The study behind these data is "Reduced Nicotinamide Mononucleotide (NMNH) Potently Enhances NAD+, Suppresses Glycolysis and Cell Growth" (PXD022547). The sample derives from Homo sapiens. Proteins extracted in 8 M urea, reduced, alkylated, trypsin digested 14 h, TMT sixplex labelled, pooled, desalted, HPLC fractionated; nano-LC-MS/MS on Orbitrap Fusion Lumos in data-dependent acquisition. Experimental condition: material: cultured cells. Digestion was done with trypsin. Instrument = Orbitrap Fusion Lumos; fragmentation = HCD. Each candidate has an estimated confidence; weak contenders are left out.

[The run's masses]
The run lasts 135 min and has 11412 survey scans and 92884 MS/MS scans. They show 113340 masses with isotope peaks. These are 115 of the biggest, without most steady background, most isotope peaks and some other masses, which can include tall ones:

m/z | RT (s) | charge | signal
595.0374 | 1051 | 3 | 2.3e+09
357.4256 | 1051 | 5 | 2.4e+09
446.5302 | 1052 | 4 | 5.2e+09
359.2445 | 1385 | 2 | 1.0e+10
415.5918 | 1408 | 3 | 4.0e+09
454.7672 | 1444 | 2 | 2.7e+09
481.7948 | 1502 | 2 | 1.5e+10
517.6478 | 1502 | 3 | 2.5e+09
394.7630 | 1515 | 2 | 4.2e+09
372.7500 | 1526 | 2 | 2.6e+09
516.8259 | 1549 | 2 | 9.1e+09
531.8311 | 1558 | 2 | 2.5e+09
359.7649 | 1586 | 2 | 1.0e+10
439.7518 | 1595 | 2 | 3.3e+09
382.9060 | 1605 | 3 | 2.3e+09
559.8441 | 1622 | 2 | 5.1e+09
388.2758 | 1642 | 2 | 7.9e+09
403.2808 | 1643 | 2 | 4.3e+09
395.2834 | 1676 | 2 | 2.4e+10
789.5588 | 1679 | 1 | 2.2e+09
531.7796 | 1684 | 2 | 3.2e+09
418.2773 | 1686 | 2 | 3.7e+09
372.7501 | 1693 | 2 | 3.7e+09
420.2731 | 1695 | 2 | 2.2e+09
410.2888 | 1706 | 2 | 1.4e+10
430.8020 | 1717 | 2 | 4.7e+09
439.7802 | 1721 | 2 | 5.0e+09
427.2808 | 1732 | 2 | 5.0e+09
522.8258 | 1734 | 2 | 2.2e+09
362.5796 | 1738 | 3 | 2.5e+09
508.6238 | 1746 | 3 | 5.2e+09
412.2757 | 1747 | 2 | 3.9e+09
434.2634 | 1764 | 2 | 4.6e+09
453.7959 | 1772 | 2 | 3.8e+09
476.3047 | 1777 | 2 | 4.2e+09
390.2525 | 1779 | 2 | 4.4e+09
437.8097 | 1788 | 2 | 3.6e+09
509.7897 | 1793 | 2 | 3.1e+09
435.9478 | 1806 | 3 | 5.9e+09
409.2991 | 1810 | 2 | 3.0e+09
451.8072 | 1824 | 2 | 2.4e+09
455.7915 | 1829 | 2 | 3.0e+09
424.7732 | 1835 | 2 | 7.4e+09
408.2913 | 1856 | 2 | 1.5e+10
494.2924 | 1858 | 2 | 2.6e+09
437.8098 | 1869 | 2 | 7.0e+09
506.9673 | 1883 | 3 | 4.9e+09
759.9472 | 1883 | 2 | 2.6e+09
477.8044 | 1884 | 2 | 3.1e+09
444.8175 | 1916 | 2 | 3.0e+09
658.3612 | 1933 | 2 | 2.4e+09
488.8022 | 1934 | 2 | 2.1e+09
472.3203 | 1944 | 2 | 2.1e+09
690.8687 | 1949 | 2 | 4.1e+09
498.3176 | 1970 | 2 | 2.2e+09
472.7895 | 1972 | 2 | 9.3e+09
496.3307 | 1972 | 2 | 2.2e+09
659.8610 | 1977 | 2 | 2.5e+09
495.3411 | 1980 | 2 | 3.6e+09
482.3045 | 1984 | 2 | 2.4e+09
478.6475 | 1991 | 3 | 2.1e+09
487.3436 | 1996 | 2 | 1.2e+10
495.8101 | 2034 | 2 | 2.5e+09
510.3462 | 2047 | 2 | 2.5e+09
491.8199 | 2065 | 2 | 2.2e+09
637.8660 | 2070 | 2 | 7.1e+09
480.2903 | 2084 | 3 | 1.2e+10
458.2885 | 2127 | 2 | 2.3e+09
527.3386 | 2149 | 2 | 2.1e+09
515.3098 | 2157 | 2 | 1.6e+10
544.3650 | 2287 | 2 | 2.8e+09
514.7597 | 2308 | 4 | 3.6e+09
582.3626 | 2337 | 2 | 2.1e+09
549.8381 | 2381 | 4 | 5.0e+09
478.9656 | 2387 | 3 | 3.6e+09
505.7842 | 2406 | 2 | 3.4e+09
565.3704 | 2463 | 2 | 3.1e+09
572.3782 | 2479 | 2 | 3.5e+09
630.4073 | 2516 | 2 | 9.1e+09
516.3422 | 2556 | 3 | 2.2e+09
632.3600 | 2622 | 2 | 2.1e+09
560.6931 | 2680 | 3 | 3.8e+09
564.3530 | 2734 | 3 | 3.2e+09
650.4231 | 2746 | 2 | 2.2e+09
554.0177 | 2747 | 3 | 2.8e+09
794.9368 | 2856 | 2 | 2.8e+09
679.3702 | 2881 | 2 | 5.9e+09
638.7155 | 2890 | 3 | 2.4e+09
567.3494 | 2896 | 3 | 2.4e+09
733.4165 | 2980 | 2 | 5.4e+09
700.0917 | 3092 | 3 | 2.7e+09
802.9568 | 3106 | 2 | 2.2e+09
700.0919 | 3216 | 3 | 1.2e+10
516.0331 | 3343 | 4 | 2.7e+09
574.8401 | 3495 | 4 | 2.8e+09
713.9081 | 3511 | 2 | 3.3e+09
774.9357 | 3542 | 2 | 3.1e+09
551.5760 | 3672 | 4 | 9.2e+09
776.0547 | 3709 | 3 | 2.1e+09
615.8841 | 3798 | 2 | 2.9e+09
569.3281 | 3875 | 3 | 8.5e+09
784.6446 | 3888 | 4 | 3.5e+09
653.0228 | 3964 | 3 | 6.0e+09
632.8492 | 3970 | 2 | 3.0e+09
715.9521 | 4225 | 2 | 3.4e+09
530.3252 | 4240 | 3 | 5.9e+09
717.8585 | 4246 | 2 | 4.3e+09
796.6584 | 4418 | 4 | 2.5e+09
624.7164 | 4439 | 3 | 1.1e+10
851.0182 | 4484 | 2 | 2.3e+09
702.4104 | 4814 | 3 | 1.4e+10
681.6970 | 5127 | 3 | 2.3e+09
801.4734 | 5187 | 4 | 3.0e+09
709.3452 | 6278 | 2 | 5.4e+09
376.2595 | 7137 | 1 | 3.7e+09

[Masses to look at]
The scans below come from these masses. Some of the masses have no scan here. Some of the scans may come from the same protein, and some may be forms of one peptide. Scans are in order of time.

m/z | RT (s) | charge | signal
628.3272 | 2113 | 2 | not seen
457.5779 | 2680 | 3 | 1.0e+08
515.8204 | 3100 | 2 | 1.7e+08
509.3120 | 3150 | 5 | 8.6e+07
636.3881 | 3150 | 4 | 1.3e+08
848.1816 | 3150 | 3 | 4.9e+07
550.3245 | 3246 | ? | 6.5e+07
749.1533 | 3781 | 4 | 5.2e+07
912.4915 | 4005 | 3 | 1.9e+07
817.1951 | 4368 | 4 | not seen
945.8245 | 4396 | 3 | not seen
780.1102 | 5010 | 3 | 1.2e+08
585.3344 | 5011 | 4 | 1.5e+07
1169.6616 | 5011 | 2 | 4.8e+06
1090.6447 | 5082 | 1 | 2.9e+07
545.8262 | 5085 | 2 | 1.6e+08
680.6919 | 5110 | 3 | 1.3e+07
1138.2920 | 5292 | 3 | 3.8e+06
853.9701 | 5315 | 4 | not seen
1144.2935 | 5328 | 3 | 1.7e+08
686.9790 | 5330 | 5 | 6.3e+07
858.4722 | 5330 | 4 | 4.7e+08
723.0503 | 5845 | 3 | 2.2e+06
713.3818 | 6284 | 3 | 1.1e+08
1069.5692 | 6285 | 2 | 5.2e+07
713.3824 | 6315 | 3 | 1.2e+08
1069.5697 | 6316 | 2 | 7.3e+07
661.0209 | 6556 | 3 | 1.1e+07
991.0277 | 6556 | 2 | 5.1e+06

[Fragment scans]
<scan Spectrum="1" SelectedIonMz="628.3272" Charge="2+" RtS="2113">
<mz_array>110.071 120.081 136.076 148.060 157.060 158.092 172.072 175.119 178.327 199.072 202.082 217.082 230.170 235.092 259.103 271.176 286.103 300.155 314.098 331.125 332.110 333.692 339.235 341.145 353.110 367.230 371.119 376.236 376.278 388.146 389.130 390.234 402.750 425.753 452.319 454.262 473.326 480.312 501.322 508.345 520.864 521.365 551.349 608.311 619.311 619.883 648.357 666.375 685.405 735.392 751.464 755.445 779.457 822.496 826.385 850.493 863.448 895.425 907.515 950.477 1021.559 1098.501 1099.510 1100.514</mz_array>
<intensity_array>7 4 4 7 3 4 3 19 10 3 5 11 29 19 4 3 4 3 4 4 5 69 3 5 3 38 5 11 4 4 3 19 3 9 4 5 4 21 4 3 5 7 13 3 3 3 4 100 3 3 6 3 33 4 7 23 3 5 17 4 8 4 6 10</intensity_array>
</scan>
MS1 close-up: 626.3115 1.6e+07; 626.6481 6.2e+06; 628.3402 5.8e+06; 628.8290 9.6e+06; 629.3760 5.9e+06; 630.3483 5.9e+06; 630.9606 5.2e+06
Peak identities: y1 +E 148.060; y2 +S 235.092; b1 +[+229.1629]-H 367.230; b2 +I 480.312; b3 +A 551.349; b4 +D 666.375; b5 +L 779.457; b5 2+ 390.234; b6 +A 850.493; b6 2+ 425.753; b7 +G 907.515; b7 2+ 454.262; b8 +N 1021.559; y2-H2O 217.082; y3-H2O 331.125; y3-NH3 332.110; y4-H2O 388.146; y4-NH3 389.130; b4-H2O 648.357; a1 339.235; a2 452.319; a5 751.464; a6 822.496; int GN 172.072; int NS 202.082; int GNS 259.103; int IAD 300.155; imm(H) 110.071; intact tag 230.170
Plausible peptides:
  [+229.1629]-HIADLAGNSE (confidence 0.99)

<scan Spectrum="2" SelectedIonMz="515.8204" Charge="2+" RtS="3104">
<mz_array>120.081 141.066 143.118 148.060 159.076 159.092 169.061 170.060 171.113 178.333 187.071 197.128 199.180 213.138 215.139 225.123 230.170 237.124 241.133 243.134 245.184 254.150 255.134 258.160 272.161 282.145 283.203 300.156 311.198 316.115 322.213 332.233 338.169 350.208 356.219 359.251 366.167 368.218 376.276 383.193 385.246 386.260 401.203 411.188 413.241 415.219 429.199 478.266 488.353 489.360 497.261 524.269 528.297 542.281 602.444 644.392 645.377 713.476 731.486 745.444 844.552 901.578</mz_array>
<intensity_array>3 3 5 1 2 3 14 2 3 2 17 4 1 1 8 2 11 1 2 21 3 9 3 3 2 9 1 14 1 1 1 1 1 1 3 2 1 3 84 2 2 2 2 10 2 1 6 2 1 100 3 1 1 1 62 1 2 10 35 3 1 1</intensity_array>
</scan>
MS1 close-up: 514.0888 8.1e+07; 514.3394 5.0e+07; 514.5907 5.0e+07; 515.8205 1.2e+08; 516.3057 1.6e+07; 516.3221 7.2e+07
Peak identities: y1 +K[+229.1629] 376.276; y2 +L 489.360; y3 +L 602.444; y4 +E 731.486; b2 +EG 187.071; b3 +L 300.156; b4 +E 429.199; b5 +L 542.281; y1-NH3 359.251; y4-H2O 713.476; b2-H2O 169.061; b3-H2O 282.145; b4-H2O 411.188; b5-H2O 524.269; a2 159.076; a3 272.161; a4 401.203; int GL-CO 143.118; int GL 171.113; int LE-CO 215.139; int LE-H2O 225.123; int LE 243.134; int LEL 356.219; int GLEL 413.241; intact tag 230.170
Plausible peptides:
  EGLELLK[+229.1629] (confidence 0.98)

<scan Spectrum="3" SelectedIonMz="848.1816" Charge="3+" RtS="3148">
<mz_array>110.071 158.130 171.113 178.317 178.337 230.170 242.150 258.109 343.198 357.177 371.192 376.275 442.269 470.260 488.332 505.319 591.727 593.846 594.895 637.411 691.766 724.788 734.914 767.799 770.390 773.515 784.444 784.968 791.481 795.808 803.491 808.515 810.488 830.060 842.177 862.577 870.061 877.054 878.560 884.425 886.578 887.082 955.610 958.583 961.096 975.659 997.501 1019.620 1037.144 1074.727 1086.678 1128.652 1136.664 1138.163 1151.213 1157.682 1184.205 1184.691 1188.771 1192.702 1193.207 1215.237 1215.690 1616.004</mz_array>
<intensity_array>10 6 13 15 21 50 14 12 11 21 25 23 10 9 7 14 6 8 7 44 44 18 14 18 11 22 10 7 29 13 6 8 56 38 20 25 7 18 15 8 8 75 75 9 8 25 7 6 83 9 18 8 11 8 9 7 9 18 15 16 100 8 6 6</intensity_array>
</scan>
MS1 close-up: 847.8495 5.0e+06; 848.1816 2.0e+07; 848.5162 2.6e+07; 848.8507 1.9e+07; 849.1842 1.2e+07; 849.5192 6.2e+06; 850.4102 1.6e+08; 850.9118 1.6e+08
Peak identities: y1 +K[+229.1629] 376.275; y2 +E 505.319; y3 +K[+229.1629] 862.577; y4 +I 975.659; y4 2+ 488.332; y5 +V 1074.727; y6 +N 1188.771; y6 2+ 594.895; y7 2+ +K[+229.1629] 773.515; y8 2+ +L 830.060; y9 2+ +N 887.082; y10 2+ +H 955.610; y11 2+ +Y 1037.144; y12 2+ +V 1086.678; y13 3+ +E 767.799; y14 3+ +A 791.481; y15 2+ +G 1215.237; y15 3+ 810.488; b2 +IG 171.113; b3 +A 242.150; b4 +E 371.192; b5 +V 470.260; b7 +YH 770.390; b8 +N 884.425; b9 +L 997.501; b11 2+ +K[+229.1629]N 734.914; b12 2+ +V 784.444; b14 2+ +IK[+229.1629] 1019.620; a4 343.198; a5 442.269; prec-H2O 3+ 842.177; int GAE 258.109; int GAEV 357.177; imm(H) 110.071; intact tag 230.170
Plausible peptides:
  IGAEVYHNLK[+229.1629]NVIK[+229.1629]EK[+229.1629] (confidence 0.99)

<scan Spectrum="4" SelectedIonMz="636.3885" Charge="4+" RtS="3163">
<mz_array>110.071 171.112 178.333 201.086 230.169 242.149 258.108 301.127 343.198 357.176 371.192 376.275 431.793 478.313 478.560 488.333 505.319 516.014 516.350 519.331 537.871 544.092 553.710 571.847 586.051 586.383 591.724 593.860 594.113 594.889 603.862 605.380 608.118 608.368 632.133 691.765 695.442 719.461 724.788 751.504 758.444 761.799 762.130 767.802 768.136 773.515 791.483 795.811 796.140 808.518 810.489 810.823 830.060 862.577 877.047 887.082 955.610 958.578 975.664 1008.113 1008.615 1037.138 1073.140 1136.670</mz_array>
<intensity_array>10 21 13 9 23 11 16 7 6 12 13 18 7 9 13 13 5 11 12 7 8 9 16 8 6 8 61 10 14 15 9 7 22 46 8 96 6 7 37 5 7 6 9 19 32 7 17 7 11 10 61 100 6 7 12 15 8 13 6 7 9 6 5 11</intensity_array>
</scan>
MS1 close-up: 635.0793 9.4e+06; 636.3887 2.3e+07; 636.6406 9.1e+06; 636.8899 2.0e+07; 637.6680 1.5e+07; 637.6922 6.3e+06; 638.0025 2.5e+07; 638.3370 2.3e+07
Same neutral mass as scan 3, at another charge and at about the same time. The peaks in common include scan 3's y7 2+, y8 2+, y9 2+, y10 2+, y11 2+, y13 3+, y14 3+ and y15 3+.
Peak identities: y1 +K[+229.1629] 376.275; y2 +E 505.319; y3 +K[+229.1629] 862.577; y3 2+ 431.793; y4 +I 975.664; y4 2+ 488.333; y5 2+ +V 537.871; y6 2+ +N 594.889; y7 2+ +K[+229.1629] 773.515; y7 3+ 516.014; y8 2+ +L 830.060; y8 3+ 553.710; y9 2+ +N 887.082; y9 3+ 591.724; y10 2+ +H 955.610; y11 2+ +Y 1037.138; y11 3+ 691.765; y12 3+ +V 724.788; y13 3+ +E 767.802; y14 3+ +A 791.483; y14 4+ 593.860; y15 3+ +G 810.489; y15 4+ 608.118; b2 +IG 171.112; b3 +A 242.149; b4 +E 371.192; a4 343.198; prec-NH3 4+ 632.133; int AE 201.086; int GAE 258.108; int YH 301.127; int GAEV 357.176; imm(H) 110.071; intact tag 230.169; y7 3+ iso1 516.350; y14 4+ iso1 594.113; y15 4+ iso1 608.368; y13 3+ iso1 768.136; y15 3+ iso1 810.823
Plausible peptides:
  IGAEVYHNLK[+229.1629]NVIK[+229.1629]EK[+229.1629] (confidence 0.99)

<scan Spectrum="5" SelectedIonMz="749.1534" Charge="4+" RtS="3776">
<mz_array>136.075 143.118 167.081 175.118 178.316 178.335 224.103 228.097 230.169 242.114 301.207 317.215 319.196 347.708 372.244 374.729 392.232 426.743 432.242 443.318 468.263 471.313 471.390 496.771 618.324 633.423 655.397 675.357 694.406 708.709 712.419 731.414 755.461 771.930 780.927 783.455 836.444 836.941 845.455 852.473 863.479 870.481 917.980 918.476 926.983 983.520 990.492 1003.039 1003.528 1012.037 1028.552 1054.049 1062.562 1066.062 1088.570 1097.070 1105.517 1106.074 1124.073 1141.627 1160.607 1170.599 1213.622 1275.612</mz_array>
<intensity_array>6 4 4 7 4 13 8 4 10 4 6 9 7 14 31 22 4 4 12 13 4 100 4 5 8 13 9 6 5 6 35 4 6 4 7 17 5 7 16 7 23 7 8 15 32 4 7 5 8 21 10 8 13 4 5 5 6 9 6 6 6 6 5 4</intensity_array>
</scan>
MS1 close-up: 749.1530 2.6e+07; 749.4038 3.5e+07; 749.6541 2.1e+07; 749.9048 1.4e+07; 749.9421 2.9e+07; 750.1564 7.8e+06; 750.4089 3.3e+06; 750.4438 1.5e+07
Peak identities: y1 +R 175.118; y3 +K[+229.1629]T 633.423; y3 2+ 317.215; y4 2+ +D 374.729; y5 +N[+0.9840] 863.479; y5 2+ 432.242; y11 2+ 780.927; y12 2+ +E 845.455; y13 2+ +Y 926.983; y13 3+ 618.324; y14 2+ +I 983.520; y15 2+ +G 1012.037; y16 2+ +T 1062.562; y16 3+ 708.709; y17 2+ +S 1106.074; y20 2+ +SGA 1213.622; b1 +[+229.1629]-A 301.207; b2 +A 372.244; b3 +V 471.313; b5 +PS 655.397; b6 +G 712.419; b7 +A 783.455; b8 +S 870.481; b10 +TG 1028.552; b19 2+ 1066.062; y11-H2O 2+ 771.930; y12-H2O 2+ 836.444; y12-NH3 2+ 836.941; y13-H2O 2+ 917.980; y13-NH3 2+ 918.476; y15-H2O 2+ 1003.039; y15-NH3 2+ 1003.528; y16-NH3 2+ 1054.049; y17-H2O 2+ 1097.070; b6-H2O 694.406; b8-H2O 852.473; a3 443.318; a7 755.461; int PSG-H2O 224.103; int PSG 242.114; imm(Y) 136.075; intact tag 230.169
Plausible peptides:
  [+229.1629]-AAVPSGASTGIYEALELRDN[+0.9840]DK[+229.1629]TR (confidence 0.98)

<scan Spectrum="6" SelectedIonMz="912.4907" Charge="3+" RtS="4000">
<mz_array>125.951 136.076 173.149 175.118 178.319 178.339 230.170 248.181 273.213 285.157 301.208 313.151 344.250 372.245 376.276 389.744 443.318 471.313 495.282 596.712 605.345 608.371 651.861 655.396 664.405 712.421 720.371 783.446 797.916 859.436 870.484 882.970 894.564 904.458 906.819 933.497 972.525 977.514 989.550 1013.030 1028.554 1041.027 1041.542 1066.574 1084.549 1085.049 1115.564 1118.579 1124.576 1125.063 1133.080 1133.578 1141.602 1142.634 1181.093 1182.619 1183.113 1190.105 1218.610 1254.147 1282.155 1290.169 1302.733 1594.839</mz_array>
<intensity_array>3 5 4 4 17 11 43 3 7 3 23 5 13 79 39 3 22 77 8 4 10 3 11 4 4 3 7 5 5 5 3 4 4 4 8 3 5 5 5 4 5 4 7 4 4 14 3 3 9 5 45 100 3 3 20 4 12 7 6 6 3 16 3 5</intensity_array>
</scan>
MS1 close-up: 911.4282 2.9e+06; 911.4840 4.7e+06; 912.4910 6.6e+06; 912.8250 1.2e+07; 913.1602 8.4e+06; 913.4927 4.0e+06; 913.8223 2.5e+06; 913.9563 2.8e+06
Against scan 5, the neutral mass is about 258.13 Da lighter. Shared peaks include scan 5's b1, b2, b3, b5, b6, b7, b8 and b10. Moved by the same mass, divided by the ion's charge: scan 5's y5 to 605.345 (y3 here), y11 2+ to 651.861 (y9 2+ here), y13 2+ to 797.916 (y11 2+ here), y15 2+ to 882.970 (y13 2+ here), y16 2+ to 933.497 (y14 2+ here).
Peak identities: y1 +K[+229.1629] 376.276; y3 +ND 605.345; y4 +D 720.371; y6 +LR 989.550; y6 2+ 495.282; y7 +E 1118.579; y9 +AL 1302.733; y9 2+ 651.861; y11 +YE 1594.839; y11 2+ 797.916; y13 2+ +GI 882.970; y14 2+ +T 933.497; y17 2+ +GAS 1041.027; y18 2+ +S 1084.549; y19 2+ +P 1133.080; y20 2+ +V 1182.619; b1 +[+229.1629]-A 301.208; b2 +A 372.245; b3 +V 471.313; b5 +PS 655.396; b6 +G 712.421; b7 +A 783.446; b8 +S 870.484; b10 +TG 1028.554; y5-NH3 859.436; y6-NH3 972.525; y19-NH3 2+ 1124.576; a1 273.213; a2 344.250; a3 443.318; prec-NH3 3+ 906.819; int PSGA 313.151; imm(Y) 136.076; intact tag 230.170; y19 2+ iso1 1133.578
Plausible peptides:
  [+229.1629]-AAVPSGASTGIYEALELRDNDK[+229.1629] (confidence 0.99)

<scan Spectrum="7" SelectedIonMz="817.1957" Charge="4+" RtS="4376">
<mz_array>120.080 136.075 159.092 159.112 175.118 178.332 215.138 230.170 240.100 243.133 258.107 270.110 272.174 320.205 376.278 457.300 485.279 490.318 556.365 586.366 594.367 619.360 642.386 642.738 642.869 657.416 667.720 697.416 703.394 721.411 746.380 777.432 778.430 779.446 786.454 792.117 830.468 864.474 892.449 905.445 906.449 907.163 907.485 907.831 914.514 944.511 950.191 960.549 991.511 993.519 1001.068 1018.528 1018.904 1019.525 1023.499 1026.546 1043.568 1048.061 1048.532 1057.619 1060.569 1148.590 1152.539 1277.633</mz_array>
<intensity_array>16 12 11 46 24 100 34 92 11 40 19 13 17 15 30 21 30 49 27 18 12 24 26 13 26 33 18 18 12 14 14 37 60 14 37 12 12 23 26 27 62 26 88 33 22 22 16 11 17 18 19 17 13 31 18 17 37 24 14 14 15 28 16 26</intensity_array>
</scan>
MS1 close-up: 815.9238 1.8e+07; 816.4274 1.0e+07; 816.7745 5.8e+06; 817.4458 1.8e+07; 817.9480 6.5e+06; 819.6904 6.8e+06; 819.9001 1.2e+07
Peak identities: y1 +K[+229.1629] 376.278; y2 +N 490.318; y3 +E 619.360; y5 +GT 777.432; y6 +D 892.449; y7 +M 1023.499; y8 +E 1152.539; y13 2+ 991.511; y14 2+ +I 1048.061; b9 2+ 642.869; b13 2+ 1001.068; b13 3+ 667.720; b14 2+ +I 1057.619; b16 3+ +EM 792.117; b17 3+ +D 830.468; y4-NH3 703.394; y11-H2O 2+ 746.380; intact tag 230.170
Plausible peptides:
  LNVTEQEK[+229.1629]IDK[+229.1629]LMIEMDGTENK[+229.1629] (confidence 0.90)

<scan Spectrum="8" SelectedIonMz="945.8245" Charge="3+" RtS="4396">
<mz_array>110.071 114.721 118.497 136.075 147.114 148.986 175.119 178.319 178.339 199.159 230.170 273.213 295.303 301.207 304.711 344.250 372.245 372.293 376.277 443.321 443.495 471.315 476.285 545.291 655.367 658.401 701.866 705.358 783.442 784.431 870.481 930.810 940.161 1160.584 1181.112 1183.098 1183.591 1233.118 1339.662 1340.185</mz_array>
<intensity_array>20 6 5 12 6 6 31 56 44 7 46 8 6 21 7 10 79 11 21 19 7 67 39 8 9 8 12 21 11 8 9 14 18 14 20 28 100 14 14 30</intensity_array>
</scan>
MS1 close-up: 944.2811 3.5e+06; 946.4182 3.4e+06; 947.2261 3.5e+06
Peak identities: y1 +R 175.119; y3 +K[+72.0211]T 476.285; y5 +ND 705.358; y8 2+ +LRD 545.291; y11 2+ +ALE 701.866; y21 2+ 1183.098; b1 +[+229.1629]-A 301.207; b2 +A 372.245; b3 +V 471.315; b7 783.442; b8 +S 870.481; a1 273.213; a2 344.250; a3 443.321; prec-NH3 3+ 940.161; imm(Y) 136.075; intact tag 230.170
Plausible peptides:
  [+229.1629]-AAVPSGASTGIYEALELRDNDK[+72.0211]TR (confidence 0.35)

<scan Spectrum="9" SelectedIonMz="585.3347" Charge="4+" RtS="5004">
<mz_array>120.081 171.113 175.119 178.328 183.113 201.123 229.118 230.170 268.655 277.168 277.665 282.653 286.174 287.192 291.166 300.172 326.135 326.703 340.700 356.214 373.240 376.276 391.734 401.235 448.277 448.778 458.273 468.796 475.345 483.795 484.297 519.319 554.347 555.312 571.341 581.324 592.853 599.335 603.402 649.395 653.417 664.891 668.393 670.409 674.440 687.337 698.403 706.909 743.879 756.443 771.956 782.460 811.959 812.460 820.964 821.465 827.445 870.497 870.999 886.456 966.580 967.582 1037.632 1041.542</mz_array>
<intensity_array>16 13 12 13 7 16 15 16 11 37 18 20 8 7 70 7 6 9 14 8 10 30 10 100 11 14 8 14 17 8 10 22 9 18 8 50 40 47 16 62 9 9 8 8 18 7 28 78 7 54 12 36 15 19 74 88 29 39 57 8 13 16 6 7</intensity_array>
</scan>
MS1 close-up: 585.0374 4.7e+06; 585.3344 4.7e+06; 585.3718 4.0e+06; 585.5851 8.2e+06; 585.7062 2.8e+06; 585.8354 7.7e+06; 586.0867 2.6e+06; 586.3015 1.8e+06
Peak identities: y1 +R 175.119; y6 2+ 468.796; y7 +T 1037.632; y7 2+ 519.319; y8 2+ +F 592.853; y9 2+ +L 649.395; y10 2+ +D 706.909; y11 2+ +V 756.443; y12 2+ +E 820.964; y13 2+ +V 870.497; b1 +[+229.1629]-G 287.192; b2 +N 401.235; b4 +PT 599.335; b5 +V 698.403; b6 +E 827.445; b8 +VD 1041.542; y12-H2O 2+ 811.959; b4-H2O 581.324; a2 373.240; a4 571.341; a5 670.409; int GL 171.113; int TV-H2O 183.113; int TV 201.123; int VE 229.118; imm(F) 120.081; intact tag 230.170; y12-H2O 2+ iso1 812.460; y12 2+ iso1 821.465; y13 2+ iso1 870.999
Plausible peptides:
  [+229.1629]-GNPTVEVDLFTSK[+229.1629]GLFR (confidence 0.99)
Likely co-fragmented peptide: [+229.1629]-VGPAVELALAQVK[+229.1629], charge 3, m/z 585.04; its peaks: y1 376.276; y2 475.345; b4 554.347; y3 603.402; b5 653.417; y4 674.440; b6 782.460; b8 966.580

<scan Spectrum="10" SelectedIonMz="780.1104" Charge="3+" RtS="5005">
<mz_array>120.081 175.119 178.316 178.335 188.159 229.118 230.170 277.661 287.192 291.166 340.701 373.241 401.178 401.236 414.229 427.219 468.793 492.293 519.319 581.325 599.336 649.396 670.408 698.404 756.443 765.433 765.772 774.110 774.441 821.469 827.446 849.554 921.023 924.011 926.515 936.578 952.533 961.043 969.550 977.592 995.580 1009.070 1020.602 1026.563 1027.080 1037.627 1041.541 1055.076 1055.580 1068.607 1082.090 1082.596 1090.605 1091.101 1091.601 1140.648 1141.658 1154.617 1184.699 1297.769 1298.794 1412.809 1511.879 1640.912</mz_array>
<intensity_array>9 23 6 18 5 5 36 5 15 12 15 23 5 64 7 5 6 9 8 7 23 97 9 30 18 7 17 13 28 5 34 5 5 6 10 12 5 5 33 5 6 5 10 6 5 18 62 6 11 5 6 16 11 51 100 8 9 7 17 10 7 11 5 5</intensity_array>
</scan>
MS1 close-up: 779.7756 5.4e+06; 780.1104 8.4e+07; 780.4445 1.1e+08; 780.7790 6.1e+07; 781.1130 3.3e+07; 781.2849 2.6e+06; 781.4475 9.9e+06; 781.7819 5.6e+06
Same neutral mass as scan 9, at another charge and at about the same time. Shared peaks include that scan's b6, b8, y1, y6 2+, y7, y7 2+, y9 2+ and y11 2+.
Peak identities: y1 +R 175.119; y4 +GLF 492.293; y5 +K[+229.1629] 849.554; y6 +S 936.578; y6 2+ 468.793; y7 +T 1037.627; y7 2+ 519.319; y8 +F 1184.699; y9 +L 1297.769; y9 2+ 649.396; y10 +D 1412.809; y11 +V 1511.879; y11 2+ 756.443; y12 +E 1640.912; y14 2+ +TV 921.023; y15 2+ +P 969.550; y16 2+ +N 1026.563; b1 +[+229.1629]-G 287.192; b2 +N 401.236; b4 +PT 599.336; b5 +V 698.404; b6 +E 827.446; b7 +V 926.515; b8 +D 1041.541; b9 +L 1154.617; b13 2+ 924.011; b14 2+ +G 952.533; b15 2+ +L 1009.070; b16 2+ +F 1082.596; y7-NH3 1020.602; y15-NH3 2+ 961.043; b4-H2O 581.325; a2 373.241; a5 670.408; prec-H2O 3+ 774.110; prec-NH3 3+ 774.441; int VE 229.118; int PTVE 427.219; imm(F) 120.081; intact tag 230.170
Plausible peptides:
  [+229.1629]-GNPTVEVDLFTSK[+229.1629]GLFR (confidence 0.99)

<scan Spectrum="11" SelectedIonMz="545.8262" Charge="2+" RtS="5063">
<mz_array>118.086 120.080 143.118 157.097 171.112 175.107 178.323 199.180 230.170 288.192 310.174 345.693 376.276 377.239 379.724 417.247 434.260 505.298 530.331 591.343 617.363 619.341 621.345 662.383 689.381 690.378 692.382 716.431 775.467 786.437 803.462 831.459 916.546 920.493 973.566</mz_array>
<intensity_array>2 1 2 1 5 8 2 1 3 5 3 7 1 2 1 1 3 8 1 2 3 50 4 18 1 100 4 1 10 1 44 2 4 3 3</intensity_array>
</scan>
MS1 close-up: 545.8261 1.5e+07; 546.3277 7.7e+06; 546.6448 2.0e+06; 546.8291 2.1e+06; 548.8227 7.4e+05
Peak identities: y1 +V 118.086; y2 +G 175.107; y3 +L 288.192; b1 +[+229.1629]-F 377.239; b2 +G 434.260; b3 +A 505.298; b4 +N 619.341; b5 +A 690.378; b6 +I 803.462; b7 +L 916.546; b8 +G 973.566; y2-H2O 157.097; b6-NH3 786.437; a4 591.343; a5 662.383; a6 775.467; int LG-CO 143.118; int LG 171.112; imm(F) 120.080; intact tag 230.170
Plausible peptides:
  [+229.1629]-FGANAILGV (confidence 0.99)

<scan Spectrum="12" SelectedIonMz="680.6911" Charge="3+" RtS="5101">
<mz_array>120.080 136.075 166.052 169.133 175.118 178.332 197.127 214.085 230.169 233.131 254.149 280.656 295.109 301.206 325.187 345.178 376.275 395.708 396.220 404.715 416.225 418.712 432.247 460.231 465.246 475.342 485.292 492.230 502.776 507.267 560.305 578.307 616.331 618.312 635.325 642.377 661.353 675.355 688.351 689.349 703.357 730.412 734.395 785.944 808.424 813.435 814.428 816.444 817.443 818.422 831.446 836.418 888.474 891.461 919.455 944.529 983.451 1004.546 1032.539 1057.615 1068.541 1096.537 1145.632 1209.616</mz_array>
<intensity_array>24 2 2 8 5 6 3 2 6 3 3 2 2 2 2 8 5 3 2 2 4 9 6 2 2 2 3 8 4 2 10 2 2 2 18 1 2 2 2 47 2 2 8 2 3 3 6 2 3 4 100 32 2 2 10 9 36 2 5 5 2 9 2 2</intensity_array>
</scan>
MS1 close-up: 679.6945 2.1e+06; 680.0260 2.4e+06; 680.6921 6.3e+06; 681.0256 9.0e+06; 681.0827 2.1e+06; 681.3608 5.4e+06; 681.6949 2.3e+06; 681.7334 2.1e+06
Peak identities: y1 +R 175.118; y4 +ANF 507.267; y5 +A 578.307; y6 +G 635.325; y7 +V 734.395; y8 +P 831.446; y8 2+ 416.225; y9 +L 944.529; y10 +I 1057.615; b1 +[+229.1629]-A 301.206; b2 +M 432.247; b3 +Q 560.305; b4 +E 689.349; b5 +F 836.418; b6 +M[+15.9949] 983.451; b7 +I 1096.537; b8 +L 1209.616; y8-NH3 814.428; b6-CH4SO 919.455; b7-CH4SO 1032.539; a4 661.353; a5 808.424; a7 1068.541; int PV-CO 169.133; int PV 197.127; int PVG 254.149; int FM[+15.9949] 295.109; int PVGA 325.187; imm(F) 120.080; intact tag 230.169
Plausible peptides:
  [+229.1629]-AMQEFM[+15.9949]ILPVGAANFR (confidence 0.99)

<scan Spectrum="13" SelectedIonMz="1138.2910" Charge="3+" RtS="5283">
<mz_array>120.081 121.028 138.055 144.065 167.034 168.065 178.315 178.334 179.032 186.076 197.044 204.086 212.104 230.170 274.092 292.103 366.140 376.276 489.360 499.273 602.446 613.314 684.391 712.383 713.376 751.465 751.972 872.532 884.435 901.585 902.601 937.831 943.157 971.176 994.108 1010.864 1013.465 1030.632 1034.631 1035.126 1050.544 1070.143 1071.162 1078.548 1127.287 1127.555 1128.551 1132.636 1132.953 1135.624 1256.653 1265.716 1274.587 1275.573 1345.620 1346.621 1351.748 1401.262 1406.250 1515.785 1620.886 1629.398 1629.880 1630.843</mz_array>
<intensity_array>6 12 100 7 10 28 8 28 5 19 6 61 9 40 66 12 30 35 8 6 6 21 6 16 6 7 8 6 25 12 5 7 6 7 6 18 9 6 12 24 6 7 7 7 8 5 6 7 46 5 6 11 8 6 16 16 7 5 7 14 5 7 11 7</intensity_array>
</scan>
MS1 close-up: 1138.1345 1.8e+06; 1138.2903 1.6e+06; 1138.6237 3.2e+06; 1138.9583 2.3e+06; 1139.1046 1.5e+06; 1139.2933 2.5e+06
Compared with scan 2, the neutral mass is about 2382.22 Da heavier. The peaks in common include that scan's y1, y2 and y3.
Peak identities: y1 +K[+229.1629] 376.276; y2 +L 489.360; y3 +L 602.446; y6 +GLE 901.585; y7 +E 1030.632; y9 2+ +NK[+229.1629] 751.465; y11 2+ +LE 872.532; y14 2+ +PNI 1034.631; y15 2+ +A 1070.143; b3 +[+229.1629]-D[-18.0106]AT 499.273; b4 +N 613.314; b5 +V 712.383; b7 +GD 884.435; b8 +E 1013.465; b11 +GGF 1274.587; b12 +A 1345.620; b20 2+ 1256.653; a5 684.391; prec-NH3 3+ 1132.636; imm(F) 120.081; intact tag 230.170; y9 2+ iso1 751.972; y14 2+ iso1 1035.126; b12 iso1 1346.621
Plausible peptides:
  [+229.1629]-D[-18.0106]ATNVGDEGGFAPNILENK[+229.1629]EGLELLK[+229.1629] (confidence 0.55)
  [+229.1629]-DAT[-18.0106]NVGDEGGFAPNILENK[+229.1629]EGLELLK[+229.1629] (confidence 0.30)
The site of the modification is ambiguous.

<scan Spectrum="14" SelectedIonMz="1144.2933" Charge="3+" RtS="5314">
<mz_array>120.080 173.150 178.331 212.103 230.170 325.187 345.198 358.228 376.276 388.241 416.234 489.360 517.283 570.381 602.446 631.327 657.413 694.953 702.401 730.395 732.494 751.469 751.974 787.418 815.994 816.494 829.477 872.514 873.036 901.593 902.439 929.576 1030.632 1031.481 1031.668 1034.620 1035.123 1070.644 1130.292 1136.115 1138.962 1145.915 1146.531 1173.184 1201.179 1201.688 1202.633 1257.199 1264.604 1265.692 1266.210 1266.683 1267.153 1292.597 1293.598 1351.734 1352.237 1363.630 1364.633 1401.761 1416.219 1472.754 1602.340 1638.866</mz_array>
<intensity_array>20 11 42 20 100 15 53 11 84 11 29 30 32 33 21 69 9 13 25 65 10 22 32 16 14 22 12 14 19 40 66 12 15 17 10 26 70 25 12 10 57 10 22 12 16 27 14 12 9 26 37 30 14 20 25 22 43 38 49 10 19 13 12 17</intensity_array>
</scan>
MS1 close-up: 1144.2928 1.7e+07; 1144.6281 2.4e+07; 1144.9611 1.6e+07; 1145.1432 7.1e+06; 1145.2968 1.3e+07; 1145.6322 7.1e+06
Against scan 2, the neutral mass is about 2400.23 Da heavier. Recurring here: scan 2's y1, y2 and y3.
Peak identities: y1 +K[+229.1629] 376.276; y2 +L 489.360; y3 +L 602.446; y6 +GLE 901.593; y7 +E 1030.632; y9 2+ +NK[+229.1629] 751.469; y10 2+ +E 815.994; y14 2+ 1034.620; b1 +[+229.1629]-D 345.198; b2 +A 416.234; b3 +T 517.283; b4 +N 631.327; b5 +V 730.395; b6 +G 787.418; b7 +D 902.439; b8 +E 1031.481; b11 +GGF 1292.597; b12 +A 1363.630; a2 388.241; a5 702.401; a11 1264.604; int PN 212.103; int PNI 325.187; int K[+229.1629]EGL 657.413; imm(F) 120.080; intact tag 230.170; y9 2+ iso1 751.974; y10 2+ iso1 816.494; b11 iso1 1293.598; b12 iso1 1364.633
Plausible peptides:
  [+229.1629]-DATNVGDEGGFAPNILENK[+229.1629]EGLELLK[+229.1629] (confidence 0.99)

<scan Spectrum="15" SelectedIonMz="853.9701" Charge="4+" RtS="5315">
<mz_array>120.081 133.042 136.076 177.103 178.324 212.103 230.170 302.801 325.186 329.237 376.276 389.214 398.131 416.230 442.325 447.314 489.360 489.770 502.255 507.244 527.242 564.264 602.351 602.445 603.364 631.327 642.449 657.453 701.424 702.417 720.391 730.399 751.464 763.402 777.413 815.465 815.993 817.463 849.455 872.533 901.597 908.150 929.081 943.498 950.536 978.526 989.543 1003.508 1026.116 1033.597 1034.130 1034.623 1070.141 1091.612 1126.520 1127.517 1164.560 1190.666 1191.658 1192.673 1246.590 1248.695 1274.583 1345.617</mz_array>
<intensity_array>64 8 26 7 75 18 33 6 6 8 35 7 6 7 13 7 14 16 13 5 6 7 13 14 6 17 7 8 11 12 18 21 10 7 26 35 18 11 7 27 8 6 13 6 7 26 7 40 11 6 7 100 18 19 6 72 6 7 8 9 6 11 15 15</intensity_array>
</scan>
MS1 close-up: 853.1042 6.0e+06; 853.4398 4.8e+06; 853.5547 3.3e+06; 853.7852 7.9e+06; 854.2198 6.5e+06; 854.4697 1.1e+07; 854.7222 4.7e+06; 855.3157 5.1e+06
Relative to scan 14, this peptide measures about 18.01 Da lighter. Shared peaks include that scan's b5, y1, y2, y3, y6, y9 2+, y10 2+ and y14 2+. Shifted by that mass: that scan's b11 to 1274.583, b12 to 1345.617.
Peak identities: y1 +K[+229.1629] 376.276; y2 +L 489.360; y3 +L 602.445; y6 +GLE 901.597; y9 2+ +NK[+229.1629]E 751.464; y10 2+ +E 815.993; y11 2+ +L 872.533; y12 2+ +I 929.081; y14 2+ +PN 1034.623; y15 2+ +A 1070.141; b2 +[+229.1629]-DA 416.230; b4 +TN 631.327; b5 +V 730.399; b10 1127.517; b11 +F 1274.583; b12 +A 1345.617; y14-NH3 2+ 1026.116; a11 1246.590; prec-H2O 4+ 849.455; int PN 212.103; int PNI 325.186; imm(F) 120.081; intact tag 230.170
Plausible peptides:
  [+229.1629]-DATNVGD[-18.0106]EGGFAPNILENK[+229.1629]EGLELLK[+229.1629] (confidence 0.70)
  [+229.1629]-DATNVGDE[-18.0106]GGFAPNILENK[+229.1629]EGLELLK[+229.1629] (confidence 0.15)
The site of the modification is ambiguous.

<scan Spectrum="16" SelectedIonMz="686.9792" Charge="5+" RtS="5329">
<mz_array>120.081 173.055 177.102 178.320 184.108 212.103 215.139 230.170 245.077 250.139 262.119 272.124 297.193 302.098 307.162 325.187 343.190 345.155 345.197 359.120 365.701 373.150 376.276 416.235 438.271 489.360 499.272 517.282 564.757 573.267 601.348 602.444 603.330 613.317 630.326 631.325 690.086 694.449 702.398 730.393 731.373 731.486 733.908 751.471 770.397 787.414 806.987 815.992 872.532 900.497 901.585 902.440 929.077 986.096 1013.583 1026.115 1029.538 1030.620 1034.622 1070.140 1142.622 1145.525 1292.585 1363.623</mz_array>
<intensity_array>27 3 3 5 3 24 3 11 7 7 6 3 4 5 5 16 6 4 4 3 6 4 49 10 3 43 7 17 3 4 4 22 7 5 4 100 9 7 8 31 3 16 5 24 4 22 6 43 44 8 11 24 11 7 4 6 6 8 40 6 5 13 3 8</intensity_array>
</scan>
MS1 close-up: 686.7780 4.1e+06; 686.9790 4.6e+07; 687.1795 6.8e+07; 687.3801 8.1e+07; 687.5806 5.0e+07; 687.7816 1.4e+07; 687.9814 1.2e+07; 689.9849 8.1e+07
The same neutral mass as scan 14, at another charge and at about the same time. The peaks in common include scan 14's b12, y1, y2, y3, y6, y9 2+, y10 2+ and y14 2+.
Peak identities: y1 +K[+229.1629] 376.276; y2 +L 489.360; y3 +L 602.444; y4 +E 731.486; y6 +GL 901.585; y8 2+ +K[+229.1629]E 694.449; y9 2+ +N 751.471; y10 2+ +E 815.992; y11 2+ +L 872.532; y12 2+ +I 929.077; y13 2+ +N 986.096; y14 2+ +P 1034.622; y14 3+ 690.086; y15 2+ +A 1070.140; b1 +[+229.1629]-D 345.197; b2 +A 416.235; b3 +T 517.282; b4 +N 631.325; b5 +V 730.393; b6 +G 787.414; b7 +D 902.440; b10 +EGG 1145.525; b11 +F 1292.585; b12 +A 1363.623; y10-H2O 2+ 806.987; y14-NH3 2+ 1026.115; b3-H2O 499.272; b4-H2O 613.317; a4 603.330; a5 702.398; int GD 173.055; int PN-CO 184.108; int PN 212.103; int DE 245.077; int GGF 262.119; int VGD 272.124; int GDE 302.098; int PNI 325.187; int GDEG 359.120; int PNIL 438.271; int ENK[+229.1629] 601.348; imm(F) 120.081; intact tag 230.170
Plausible peptides:
  [+229.1629]-DATNVGDEGGFAPNILENK[+229.1629]EGLELLK[+229.1629] (confidence 0.99)

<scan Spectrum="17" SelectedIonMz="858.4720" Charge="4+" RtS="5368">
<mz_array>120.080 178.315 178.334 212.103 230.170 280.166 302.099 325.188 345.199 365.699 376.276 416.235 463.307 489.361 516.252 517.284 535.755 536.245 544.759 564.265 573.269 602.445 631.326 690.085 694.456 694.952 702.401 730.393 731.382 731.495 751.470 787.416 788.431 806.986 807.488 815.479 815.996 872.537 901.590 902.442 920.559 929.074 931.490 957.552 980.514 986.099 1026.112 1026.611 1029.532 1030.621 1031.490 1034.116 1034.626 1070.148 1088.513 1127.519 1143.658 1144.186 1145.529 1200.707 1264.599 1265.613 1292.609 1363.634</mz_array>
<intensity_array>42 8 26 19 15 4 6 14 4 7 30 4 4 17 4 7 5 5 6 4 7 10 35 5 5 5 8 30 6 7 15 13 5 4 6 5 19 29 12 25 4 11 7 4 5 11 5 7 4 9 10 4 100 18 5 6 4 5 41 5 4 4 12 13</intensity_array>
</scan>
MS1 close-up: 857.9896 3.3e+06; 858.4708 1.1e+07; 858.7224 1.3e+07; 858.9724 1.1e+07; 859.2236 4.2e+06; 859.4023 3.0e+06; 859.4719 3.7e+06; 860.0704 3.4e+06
The same neutral mass as scan 16, at another charge. The peaks in common include scan 16's y9 2+, y10 2+, y11 2+, y12 2+, y13 2+, y14 2+, y14 3+ and y15 2+.
Peak identities: y1 +K[+229.1629] 376.276; y2 +L 489.361; y3 +L 602.445; y4 +E 731.495; y6 +GL 901.590; y8 2+ +K[+229.1629]E 694.456; y8 3+ 463.307; y9 2+ +N 751.470; y10 2+ +E 815.996; y11 2+ +L 872.537; y12 2+ +I 929.074; y13 2+ +N 986.099; y14 2+ +P 1034.626; y14 3+ 690.085; y15 2+ +A 1070.148; y18 2+ +GGF 1200.707; b1 +[+229.1629]-D 345.199; b2 +A 416.235; b3 +T 517.284; b4 +N 631.326; b5 +V 730.393; b6 +G 787.416; b7 +D 902.442; b8 +E 1031.490; b9 +G 1088.513; b10 +G 1145.529; b11 +F 1292.609; b12 +A 1363.634; y10-H2O 2+ 806.986; y10-NH3 2+ 807.488; y12-NH3 2+ 920.559; y14-NH3 2+ 1026.112; b10-H2O 1127.519; a5 702.401; a11 1264.599; int PN 212.103; int GDE 302.099; int PNI 325.188; imm(F) 120.080; intact tag 230.170; y8 2+ iso1 694.952; y14-NH3 2+ iso1 1026.611; a11 iso1 1265.613
Plausible peptides:
  [+229.1629]-DATNVGDEGGFAPNILENK[+229.1629]EGLELLK[+229.1629] (confidence 0.99)

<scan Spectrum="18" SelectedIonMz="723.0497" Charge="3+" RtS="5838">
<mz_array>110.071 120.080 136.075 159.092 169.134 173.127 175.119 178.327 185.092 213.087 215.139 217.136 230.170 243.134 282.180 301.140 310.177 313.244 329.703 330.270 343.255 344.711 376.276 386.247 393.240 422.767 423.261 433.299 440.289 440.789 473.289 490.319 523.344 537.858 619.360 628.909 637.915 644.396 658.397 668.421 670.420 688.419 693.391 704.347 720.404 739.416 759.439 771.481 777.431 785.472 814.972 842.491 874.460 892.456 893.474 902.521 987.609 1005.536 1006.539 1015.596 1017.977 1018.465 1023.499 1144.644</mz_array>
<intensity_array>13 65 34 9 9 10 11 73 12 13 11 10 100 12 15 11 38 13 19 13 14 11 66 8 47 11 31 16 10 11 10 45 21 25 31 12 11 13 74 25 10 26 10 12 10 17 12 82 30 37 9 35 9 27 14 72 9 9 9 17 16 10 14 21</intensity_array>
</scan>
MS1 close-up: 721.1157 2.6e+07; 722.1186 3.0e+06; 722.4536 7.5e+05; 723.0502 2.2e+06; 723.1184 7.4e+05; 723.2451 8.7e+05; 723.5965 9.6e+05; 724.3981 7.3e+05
Relative to scan 7, the neutral mass is about 1098.63 Da lighter. Shared peaks include that scan's y1, y2, y3, y5, y6 and y7.
Peak identities: y1 +K[+229.1629] 376.276; y2 +N 490.319; y3 +E 619.360; y4 +T 720.404; y5 +G 777.431; y6 +D 892.456; y7 +M 1023.499; b1 +[+229.1629]-I 343.255; b3 +DK[+72.0211] 658.397; b3 2+ 329.703; b4 +L 771.481; b4 2+ 386.247; b5 +M 902.521; b7 +IE 1144.644; y2-NH3 473.289; intact tag 230.170
Plausible peptides:
  [+229.1629]-IDK[+72.0211]LMIEMDGTENK[+229.1629] (confidence 0.75)

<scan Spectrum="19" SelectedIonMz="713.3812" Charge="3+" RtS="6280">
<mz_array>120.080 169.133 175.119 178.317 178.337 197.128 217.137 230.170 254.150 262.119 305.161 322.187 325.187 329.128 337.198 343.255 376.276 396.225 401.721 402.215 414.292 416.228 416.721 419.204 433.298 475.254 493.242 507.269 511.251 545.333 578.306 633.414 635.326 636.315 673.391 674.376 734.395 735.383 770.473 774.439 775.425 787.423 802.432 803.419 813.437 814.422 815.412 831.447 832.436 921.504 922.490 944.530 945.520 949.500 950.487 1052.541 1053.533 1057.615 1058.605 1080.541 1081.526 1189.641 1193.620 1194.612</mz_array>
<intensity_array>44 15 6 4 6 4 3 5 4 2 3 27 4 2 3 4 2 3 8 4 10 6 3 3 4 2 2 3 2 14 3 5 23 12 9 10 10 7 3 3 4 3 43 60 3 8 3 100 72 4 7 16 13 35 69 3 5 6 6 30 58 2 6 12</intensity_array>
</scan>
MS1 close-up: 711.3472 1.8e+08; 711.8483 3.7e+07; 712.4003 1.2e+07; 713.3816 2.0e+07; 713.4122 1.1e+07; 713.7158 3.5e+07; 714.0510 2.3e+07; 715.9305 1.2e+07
Peak identities: no ion series assigned
Plausible peptides: not identified

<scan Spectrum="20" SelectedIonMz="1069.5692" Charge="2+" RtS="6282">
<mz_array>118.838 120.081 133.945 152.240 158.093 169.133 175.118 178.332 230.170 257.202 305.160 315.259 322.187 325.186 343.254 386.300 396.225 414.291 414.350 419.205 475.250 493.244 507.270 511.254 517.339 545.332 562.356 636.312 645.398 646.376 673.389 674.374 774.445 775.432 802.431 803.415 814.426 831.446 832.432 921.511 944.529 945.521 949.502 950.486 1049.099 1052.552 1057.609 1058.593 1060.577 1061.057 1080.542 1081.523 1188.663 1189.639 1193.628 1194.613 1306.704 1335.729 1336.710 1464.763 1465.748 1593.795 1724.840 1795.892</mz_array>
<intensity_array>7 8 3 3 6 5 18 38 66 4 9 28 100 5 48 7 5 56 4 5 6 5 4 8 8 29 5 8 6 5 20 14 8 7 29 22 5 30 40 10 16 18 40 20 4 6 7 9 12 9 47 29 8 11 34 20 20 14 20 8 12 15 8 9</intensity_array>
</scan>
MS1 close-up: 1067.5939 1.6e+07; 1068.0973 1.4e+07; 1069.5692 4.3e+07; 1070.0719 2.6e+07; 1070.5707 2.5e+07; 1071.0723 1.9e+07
Peak identities: y1 +R 175.118; y2 +F 322.187; y6 636.312; y8 +PV 832.432; y9 +L 945.521; y10 +I 1058.593; y11 +M 1189.639; y12 +F 1336.710; y13 +E 1465.748; y14 +Q 1593.795; y15 +M 1724.840; y16 +A 1795.892; b1 +[+229.1629]-L 343.254; b2 +A 414.291; b3 +M 545.332; b4 +Q 673.389; b5 +E 802.431; b6 +F 949.502; b7 +M 1080.542; b8 +I 1193.628; b9 +L 1306.704; y1-NH3 158.093; y2-NH3 305.160; y3-H2O 419.205; a1 315.259; a2 386.300; a3 517.339; a4 645.398; a6 921.511; a7 1052.552; prec-H2O 2+ 1060.577; prec-NH3 2+ 1061.057; int PVGA 325.186; int PVGAA 396.225; int PVGAAN[+0.9840] 511.254; imm(F) 120.081; intact tag 230.170
Plausible peptides:
  [+229.1629]-LAMQEFMILPVGAAN[+0.9840]FR (confidence 0.65)

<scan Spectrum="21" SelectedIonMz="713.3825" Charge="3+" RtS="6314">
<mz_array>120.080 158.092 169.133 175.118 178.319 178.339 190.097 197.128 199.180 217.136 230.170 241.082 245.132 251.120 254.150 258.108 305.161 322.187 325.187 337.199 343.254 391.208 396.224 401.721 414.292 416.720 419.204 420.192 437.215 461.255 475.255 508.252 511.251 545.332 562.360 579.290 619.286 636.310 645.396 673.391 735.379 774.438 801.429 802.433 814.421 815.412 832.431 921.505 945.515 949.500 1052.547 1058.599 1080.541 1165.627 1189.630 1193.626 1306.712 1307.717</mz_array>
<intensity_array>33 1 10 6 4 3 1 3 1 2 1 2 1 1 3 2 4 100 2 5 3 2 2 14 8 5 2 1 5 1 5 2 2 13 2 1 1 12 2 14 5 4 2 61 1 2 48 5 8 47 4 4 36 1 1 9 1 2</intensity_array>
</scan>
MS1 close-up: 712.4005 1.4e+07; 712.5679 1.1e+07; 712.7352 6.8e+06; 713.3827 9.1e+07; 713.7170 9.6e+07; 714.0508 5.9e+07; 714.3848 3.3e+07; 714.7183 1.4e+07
Peak identities: y1 +R 175.118; y2 +F 322.187; y3 +N[+0.9840] 437.215; y4 +A 508.252; y5 +A 579.290; y6 +G 636.310; y7 +V 735.379; y8 +P 832.431; y8 2+ 416.720; y9 +L 945.515; y10 +I 1058.599; y11 +M 1189.630; b1 +[+229.1629]-L 343.254; b2 +A 414.292; b3 +M 545.332; b4 +Q 673.391; b5 +E 802.433; b6 +F 949.500; b7 +M 1080.541; b8 +I 1193.626; b9 +L 1306.712; y1-NH3 158.092; y2-NH3 305.161; y3-H2O 419.204; y3-NH3 420.192; y6-NH3 619.286; y8-NH3 815.412; a4 645.396; a5 774.438; a6 921.505; a7 1052.547; a8 1165.627; int PV-CO 169.133; int PV 197.128; int MI-CO 217.136; int MI 245.132; int PVG 254.150; int QE 258.108; int PVGA 325.187; int PVGAA 396.224; int PVGAAN[+0.9840] 511.251; imm(F) 120.080; intact tag 230.170
Plausible peptides:
  [+229.1629]-LAMQEFMILPVGAAN[+0.9840]FR (confidence 0.99)

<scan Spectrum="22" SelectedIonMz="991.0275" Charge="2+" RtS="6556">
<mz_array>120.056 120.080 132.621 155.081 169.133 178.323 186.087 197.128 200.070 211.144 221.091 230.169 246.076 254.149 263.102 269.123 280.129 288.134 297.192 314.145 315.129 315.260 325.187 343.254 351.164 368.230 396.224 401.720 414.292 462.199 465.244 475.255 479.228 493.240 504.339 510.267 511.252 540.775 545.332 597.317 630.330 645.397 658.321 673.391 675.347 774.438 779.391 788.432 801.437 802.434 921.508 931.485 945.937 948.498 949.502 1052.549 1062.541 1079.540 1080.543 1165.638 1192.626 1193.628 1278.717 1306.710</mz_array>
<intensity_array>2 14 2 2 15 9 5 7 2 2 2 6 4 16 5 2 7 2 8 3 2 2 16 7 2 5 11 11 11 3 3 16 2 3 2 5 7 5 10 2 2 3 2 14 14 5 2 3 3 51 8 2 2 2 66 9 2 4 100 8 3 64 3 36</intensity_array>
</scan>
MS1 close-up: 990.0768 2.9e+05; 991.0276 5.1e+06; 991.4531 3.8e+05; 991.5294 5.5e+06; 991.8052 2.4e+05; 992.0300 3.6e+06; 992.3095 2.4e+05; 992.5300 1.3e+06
Relative to scan 21, this peptide measures about 157.09 Da lighter. The peaks in common include scan 21's b2, b3, b4, b5, b6, b7, b8 and b9. Moved by the same mass: that scan's y3 to 280.129 (y2 here), y4 to 351.164 (y3 here), y6 to 479.228 (y5 here), y8 to 675.347 (y7 here), y9 to 788.432 (y8 here).
Peak identities: y2 +NF 280.129; y3 +A 351.164; y5 +GA 479.228; y7 +PV 675.347; y8 +L 788.432; b1 +[+229.1629]-L 343.254; b2 +A 414.292; b3 +M 545.332; b4 +Q 673.391; b5 +E 802.434; b6 +F 949.502; b7 +M 1080.543; b8 +I 1193.628; b9 +L 1306.710; y2-NH3 263.102; y5-NH3 462.199; y7-NH3 658.321; b6-H2O 931.485; b7-H2O 1062.541; a1 315.260; a4 645.397; a5 774.438; a6 921.508; a7 1052.549; a8 1165.638; a9 1278.717; int PV-CO 169.133; int AN 186.087; int PV 197.128; int LP 211.144; int PVG 254.149; int GAAN 314.145; int PVGA 325.187; int PVGAA 396.224; int PVGAAN 510.267; imm(F) 120.080; intact tag 230.169
Plausible peptides:
  [+229.1629]-LAMQEFMILPVGAANF (confidence 0.99)

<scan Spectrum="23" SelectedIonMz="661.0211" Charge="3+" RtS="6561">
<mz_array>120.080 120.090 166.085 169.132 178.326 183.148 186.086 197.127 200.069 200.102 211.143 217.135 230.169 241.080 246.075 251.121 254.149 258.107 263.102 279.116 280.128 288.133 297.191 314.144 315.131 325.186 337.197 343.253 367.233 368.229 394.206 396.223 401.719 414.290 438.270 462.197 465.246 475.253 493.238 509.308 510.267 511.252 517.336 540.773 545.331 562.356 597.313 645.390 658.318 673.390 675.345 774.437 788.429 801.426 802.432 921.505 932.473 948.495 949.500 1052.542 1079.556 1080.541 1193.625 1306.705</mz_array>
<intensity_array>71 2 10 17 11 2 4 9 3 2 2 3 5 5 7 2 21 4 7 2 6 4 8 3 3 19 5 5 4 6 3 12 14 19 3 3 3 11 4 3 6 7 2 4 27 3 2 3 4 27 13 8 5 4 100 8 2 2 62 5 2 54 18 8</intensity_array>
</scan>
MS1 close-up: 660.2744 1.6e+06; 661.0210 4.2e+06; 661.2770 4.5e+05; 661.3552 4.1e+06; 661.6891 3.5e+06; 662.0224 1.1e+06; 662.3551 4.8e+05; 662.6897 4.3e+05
Same neutral mass as scan 22, in a different charge state and at about the same time. Shared peaks include that scan's b5, b6, b7, b8, b9, y2, y7 and y8.
Peak identities: y1 +F 166.085; y2 +N 280.128; y7 675.345; y8 +L 788.429; b1 +[+229.1629]-L 343.253; b2 +A 414.290; b3 +M 545.331; b4 +Q 673.390; b5 +E 802.432; b6 +F 949.500; b7 +M 1080.541; b8 +I 1193.625; b9 +L 1306.705; y2-NH3 263.102; y5-NH3 462.197; y7-NH3 658.318; b6-NH3 932.473; a3 517.336; a4 645.390; a5 774.437; a6 921.505; a7 1052.542; int PV-CO 169.132; int LP-CO 183.148; int AN 186.086; int PV 197.127; int GAA 200.102; int LP 211.143; int FM-CO 251.121; int PVG 254.149; int QE 258.107; int FM 279.116; int GAAN 314.144; int PVGA 325.186; int LPVG 367.233; int PVGAA 396.223; int PVGAAN 510.267; imm(F) 120.080; intact tag 230.169
Plausible peptides:
  [+229.1629]-LAMQEFMILPVGAANF (confidence 0.99)

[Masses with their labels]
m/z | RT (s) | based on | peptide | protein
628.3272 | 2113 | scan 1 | [+229.1629]-HIADLAGNSE | ENO1
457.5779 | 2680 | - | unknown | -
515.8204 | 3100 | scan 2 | EGLELLK[+229.1629] | ENO1 (or a close relative)
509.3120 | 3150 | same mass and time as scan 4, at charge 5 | IGAEVYHNLK[+229.1629]NVIK[+229.1629]EK[+229.1629] | ENO1
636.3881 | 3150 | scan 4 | IGAEVYHNLK[+229.1629]NVIK[+229.1629]EK[+229.1629] | ENO1
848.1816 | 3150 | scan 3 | IGAEVYHNLK[+229.1629]NVIK[+229.1629]EK[+229.1629] | ENO1
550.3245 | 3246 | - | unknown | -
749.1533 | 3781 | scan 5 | [+229.1629]-AAVPSGASTGIYEALELRDN[+0.9840]DK[+229.1629]TR | ENO1
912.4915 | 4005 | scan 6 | [+229.1629]-AAVPSGASTGIYEALELRDNDK[+229.1629] | ENO1
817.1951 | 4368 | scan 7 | LNVTEQEK[+229.1629]IDK[+229.1629]LMIEMDGTENK[+229.1629] | ENO1
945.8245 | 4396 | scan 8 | [+229.1629]-AAVPSGASTGIYEALELRDNDK[+72.0211]TR (only a guess) | ENO1, if the peptide is right
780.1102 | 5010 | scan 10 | [+229.1629]-GNPTVEVDLFTSK[+229.1629]GLFR | ENO1
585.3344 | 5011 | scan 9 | [+229.1629]-GNPTVEVDLFTSK[+229.1629]GLFR | ENO1
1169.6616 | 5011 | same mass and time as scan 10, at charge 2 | [+229.1629]-GNPTVEVDLFTSK[+229.1629]GLFR | ENO1
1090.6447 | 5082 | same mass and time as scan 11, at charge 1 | [+229.1629]-FGANAILGV | ENO1 (or a close relative)
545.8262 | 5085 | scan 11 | [+229.1629]-FGANAILGV | ENO1 (or a close relative)
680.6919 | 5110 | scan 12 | [+229.1629]-AMQEFM[+15.9949]ILPVGAANFR | ENO1
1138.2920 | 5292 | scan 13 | [+229.1629]-D[-18.0106]ATNVGDEGGFAPNILENK[+229.1629]EGLELLK[+229.1629] (site uncertain) | ENO1
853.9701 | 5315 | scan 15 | [+229.1629]-DATNVGD[-18.0106]EGGFAPNILENK[+229.1629]EGLELLK[+229.1629] (site uncertain) | ENO1
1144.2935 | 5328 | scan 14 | [+229.1629]-DATNVGDEGGFAPNILENK[+229.1629]EGLELLK[+229.1629] | ENO1
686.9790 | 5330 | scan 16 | [+229.1629]-DATNVGDEGGFAPNILENK[+229.1629]EGLELLK[+229.1629] | ENO1
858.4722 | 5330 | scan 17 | [+229.1629]-DATNVGDEGGFAPNILENK[+229.1629]EGLELLK[+229.1629] | ENO1
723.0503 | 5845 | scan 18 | [+229.1629]-IDK[+72.0211]LMIEMDGTENK[+229.1629] (uncertain) | ENO1, if the peptide is right
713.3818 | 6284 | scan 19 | unknown | -
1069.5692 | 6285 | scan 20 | [+229.1629]-LAMQEFMILPVGAAN[+0.9840]FR (uncertain) | ENO1, if the peptide is right
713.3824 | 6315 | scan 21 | [+229.1629]-LAMQEFMILPVGAAN[+0.9840]FR | ENO1
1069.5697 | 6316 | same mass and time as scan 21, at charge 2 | [+229.1629]-LAMQEFMILPVGAAN[+0.9840]FR | ENO1
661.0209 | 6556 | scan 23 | [+229.1629]-LAMQEFMILPVGAANF | ENO1
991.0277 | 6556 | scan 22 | [+229.1629]-LAMQEFMILPVGAANF | ENO1

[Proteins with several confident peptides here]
- Scans 1, 2, 3, 4, 5, 6, 7, 9, 10, 11, 12, 13, 14, 15, 16, 17, 21, 22 and 23: 12 peptides of Alpha-enolase (ENO1, P06733). These scans cover residues 16-56, 82-103, 106-114, 133-142, 163-179, 184-199 and 203-228 of its 434 residues. 2 of the peptides could also come from a close relative. Scans 8, 18 and 20 may belong here too.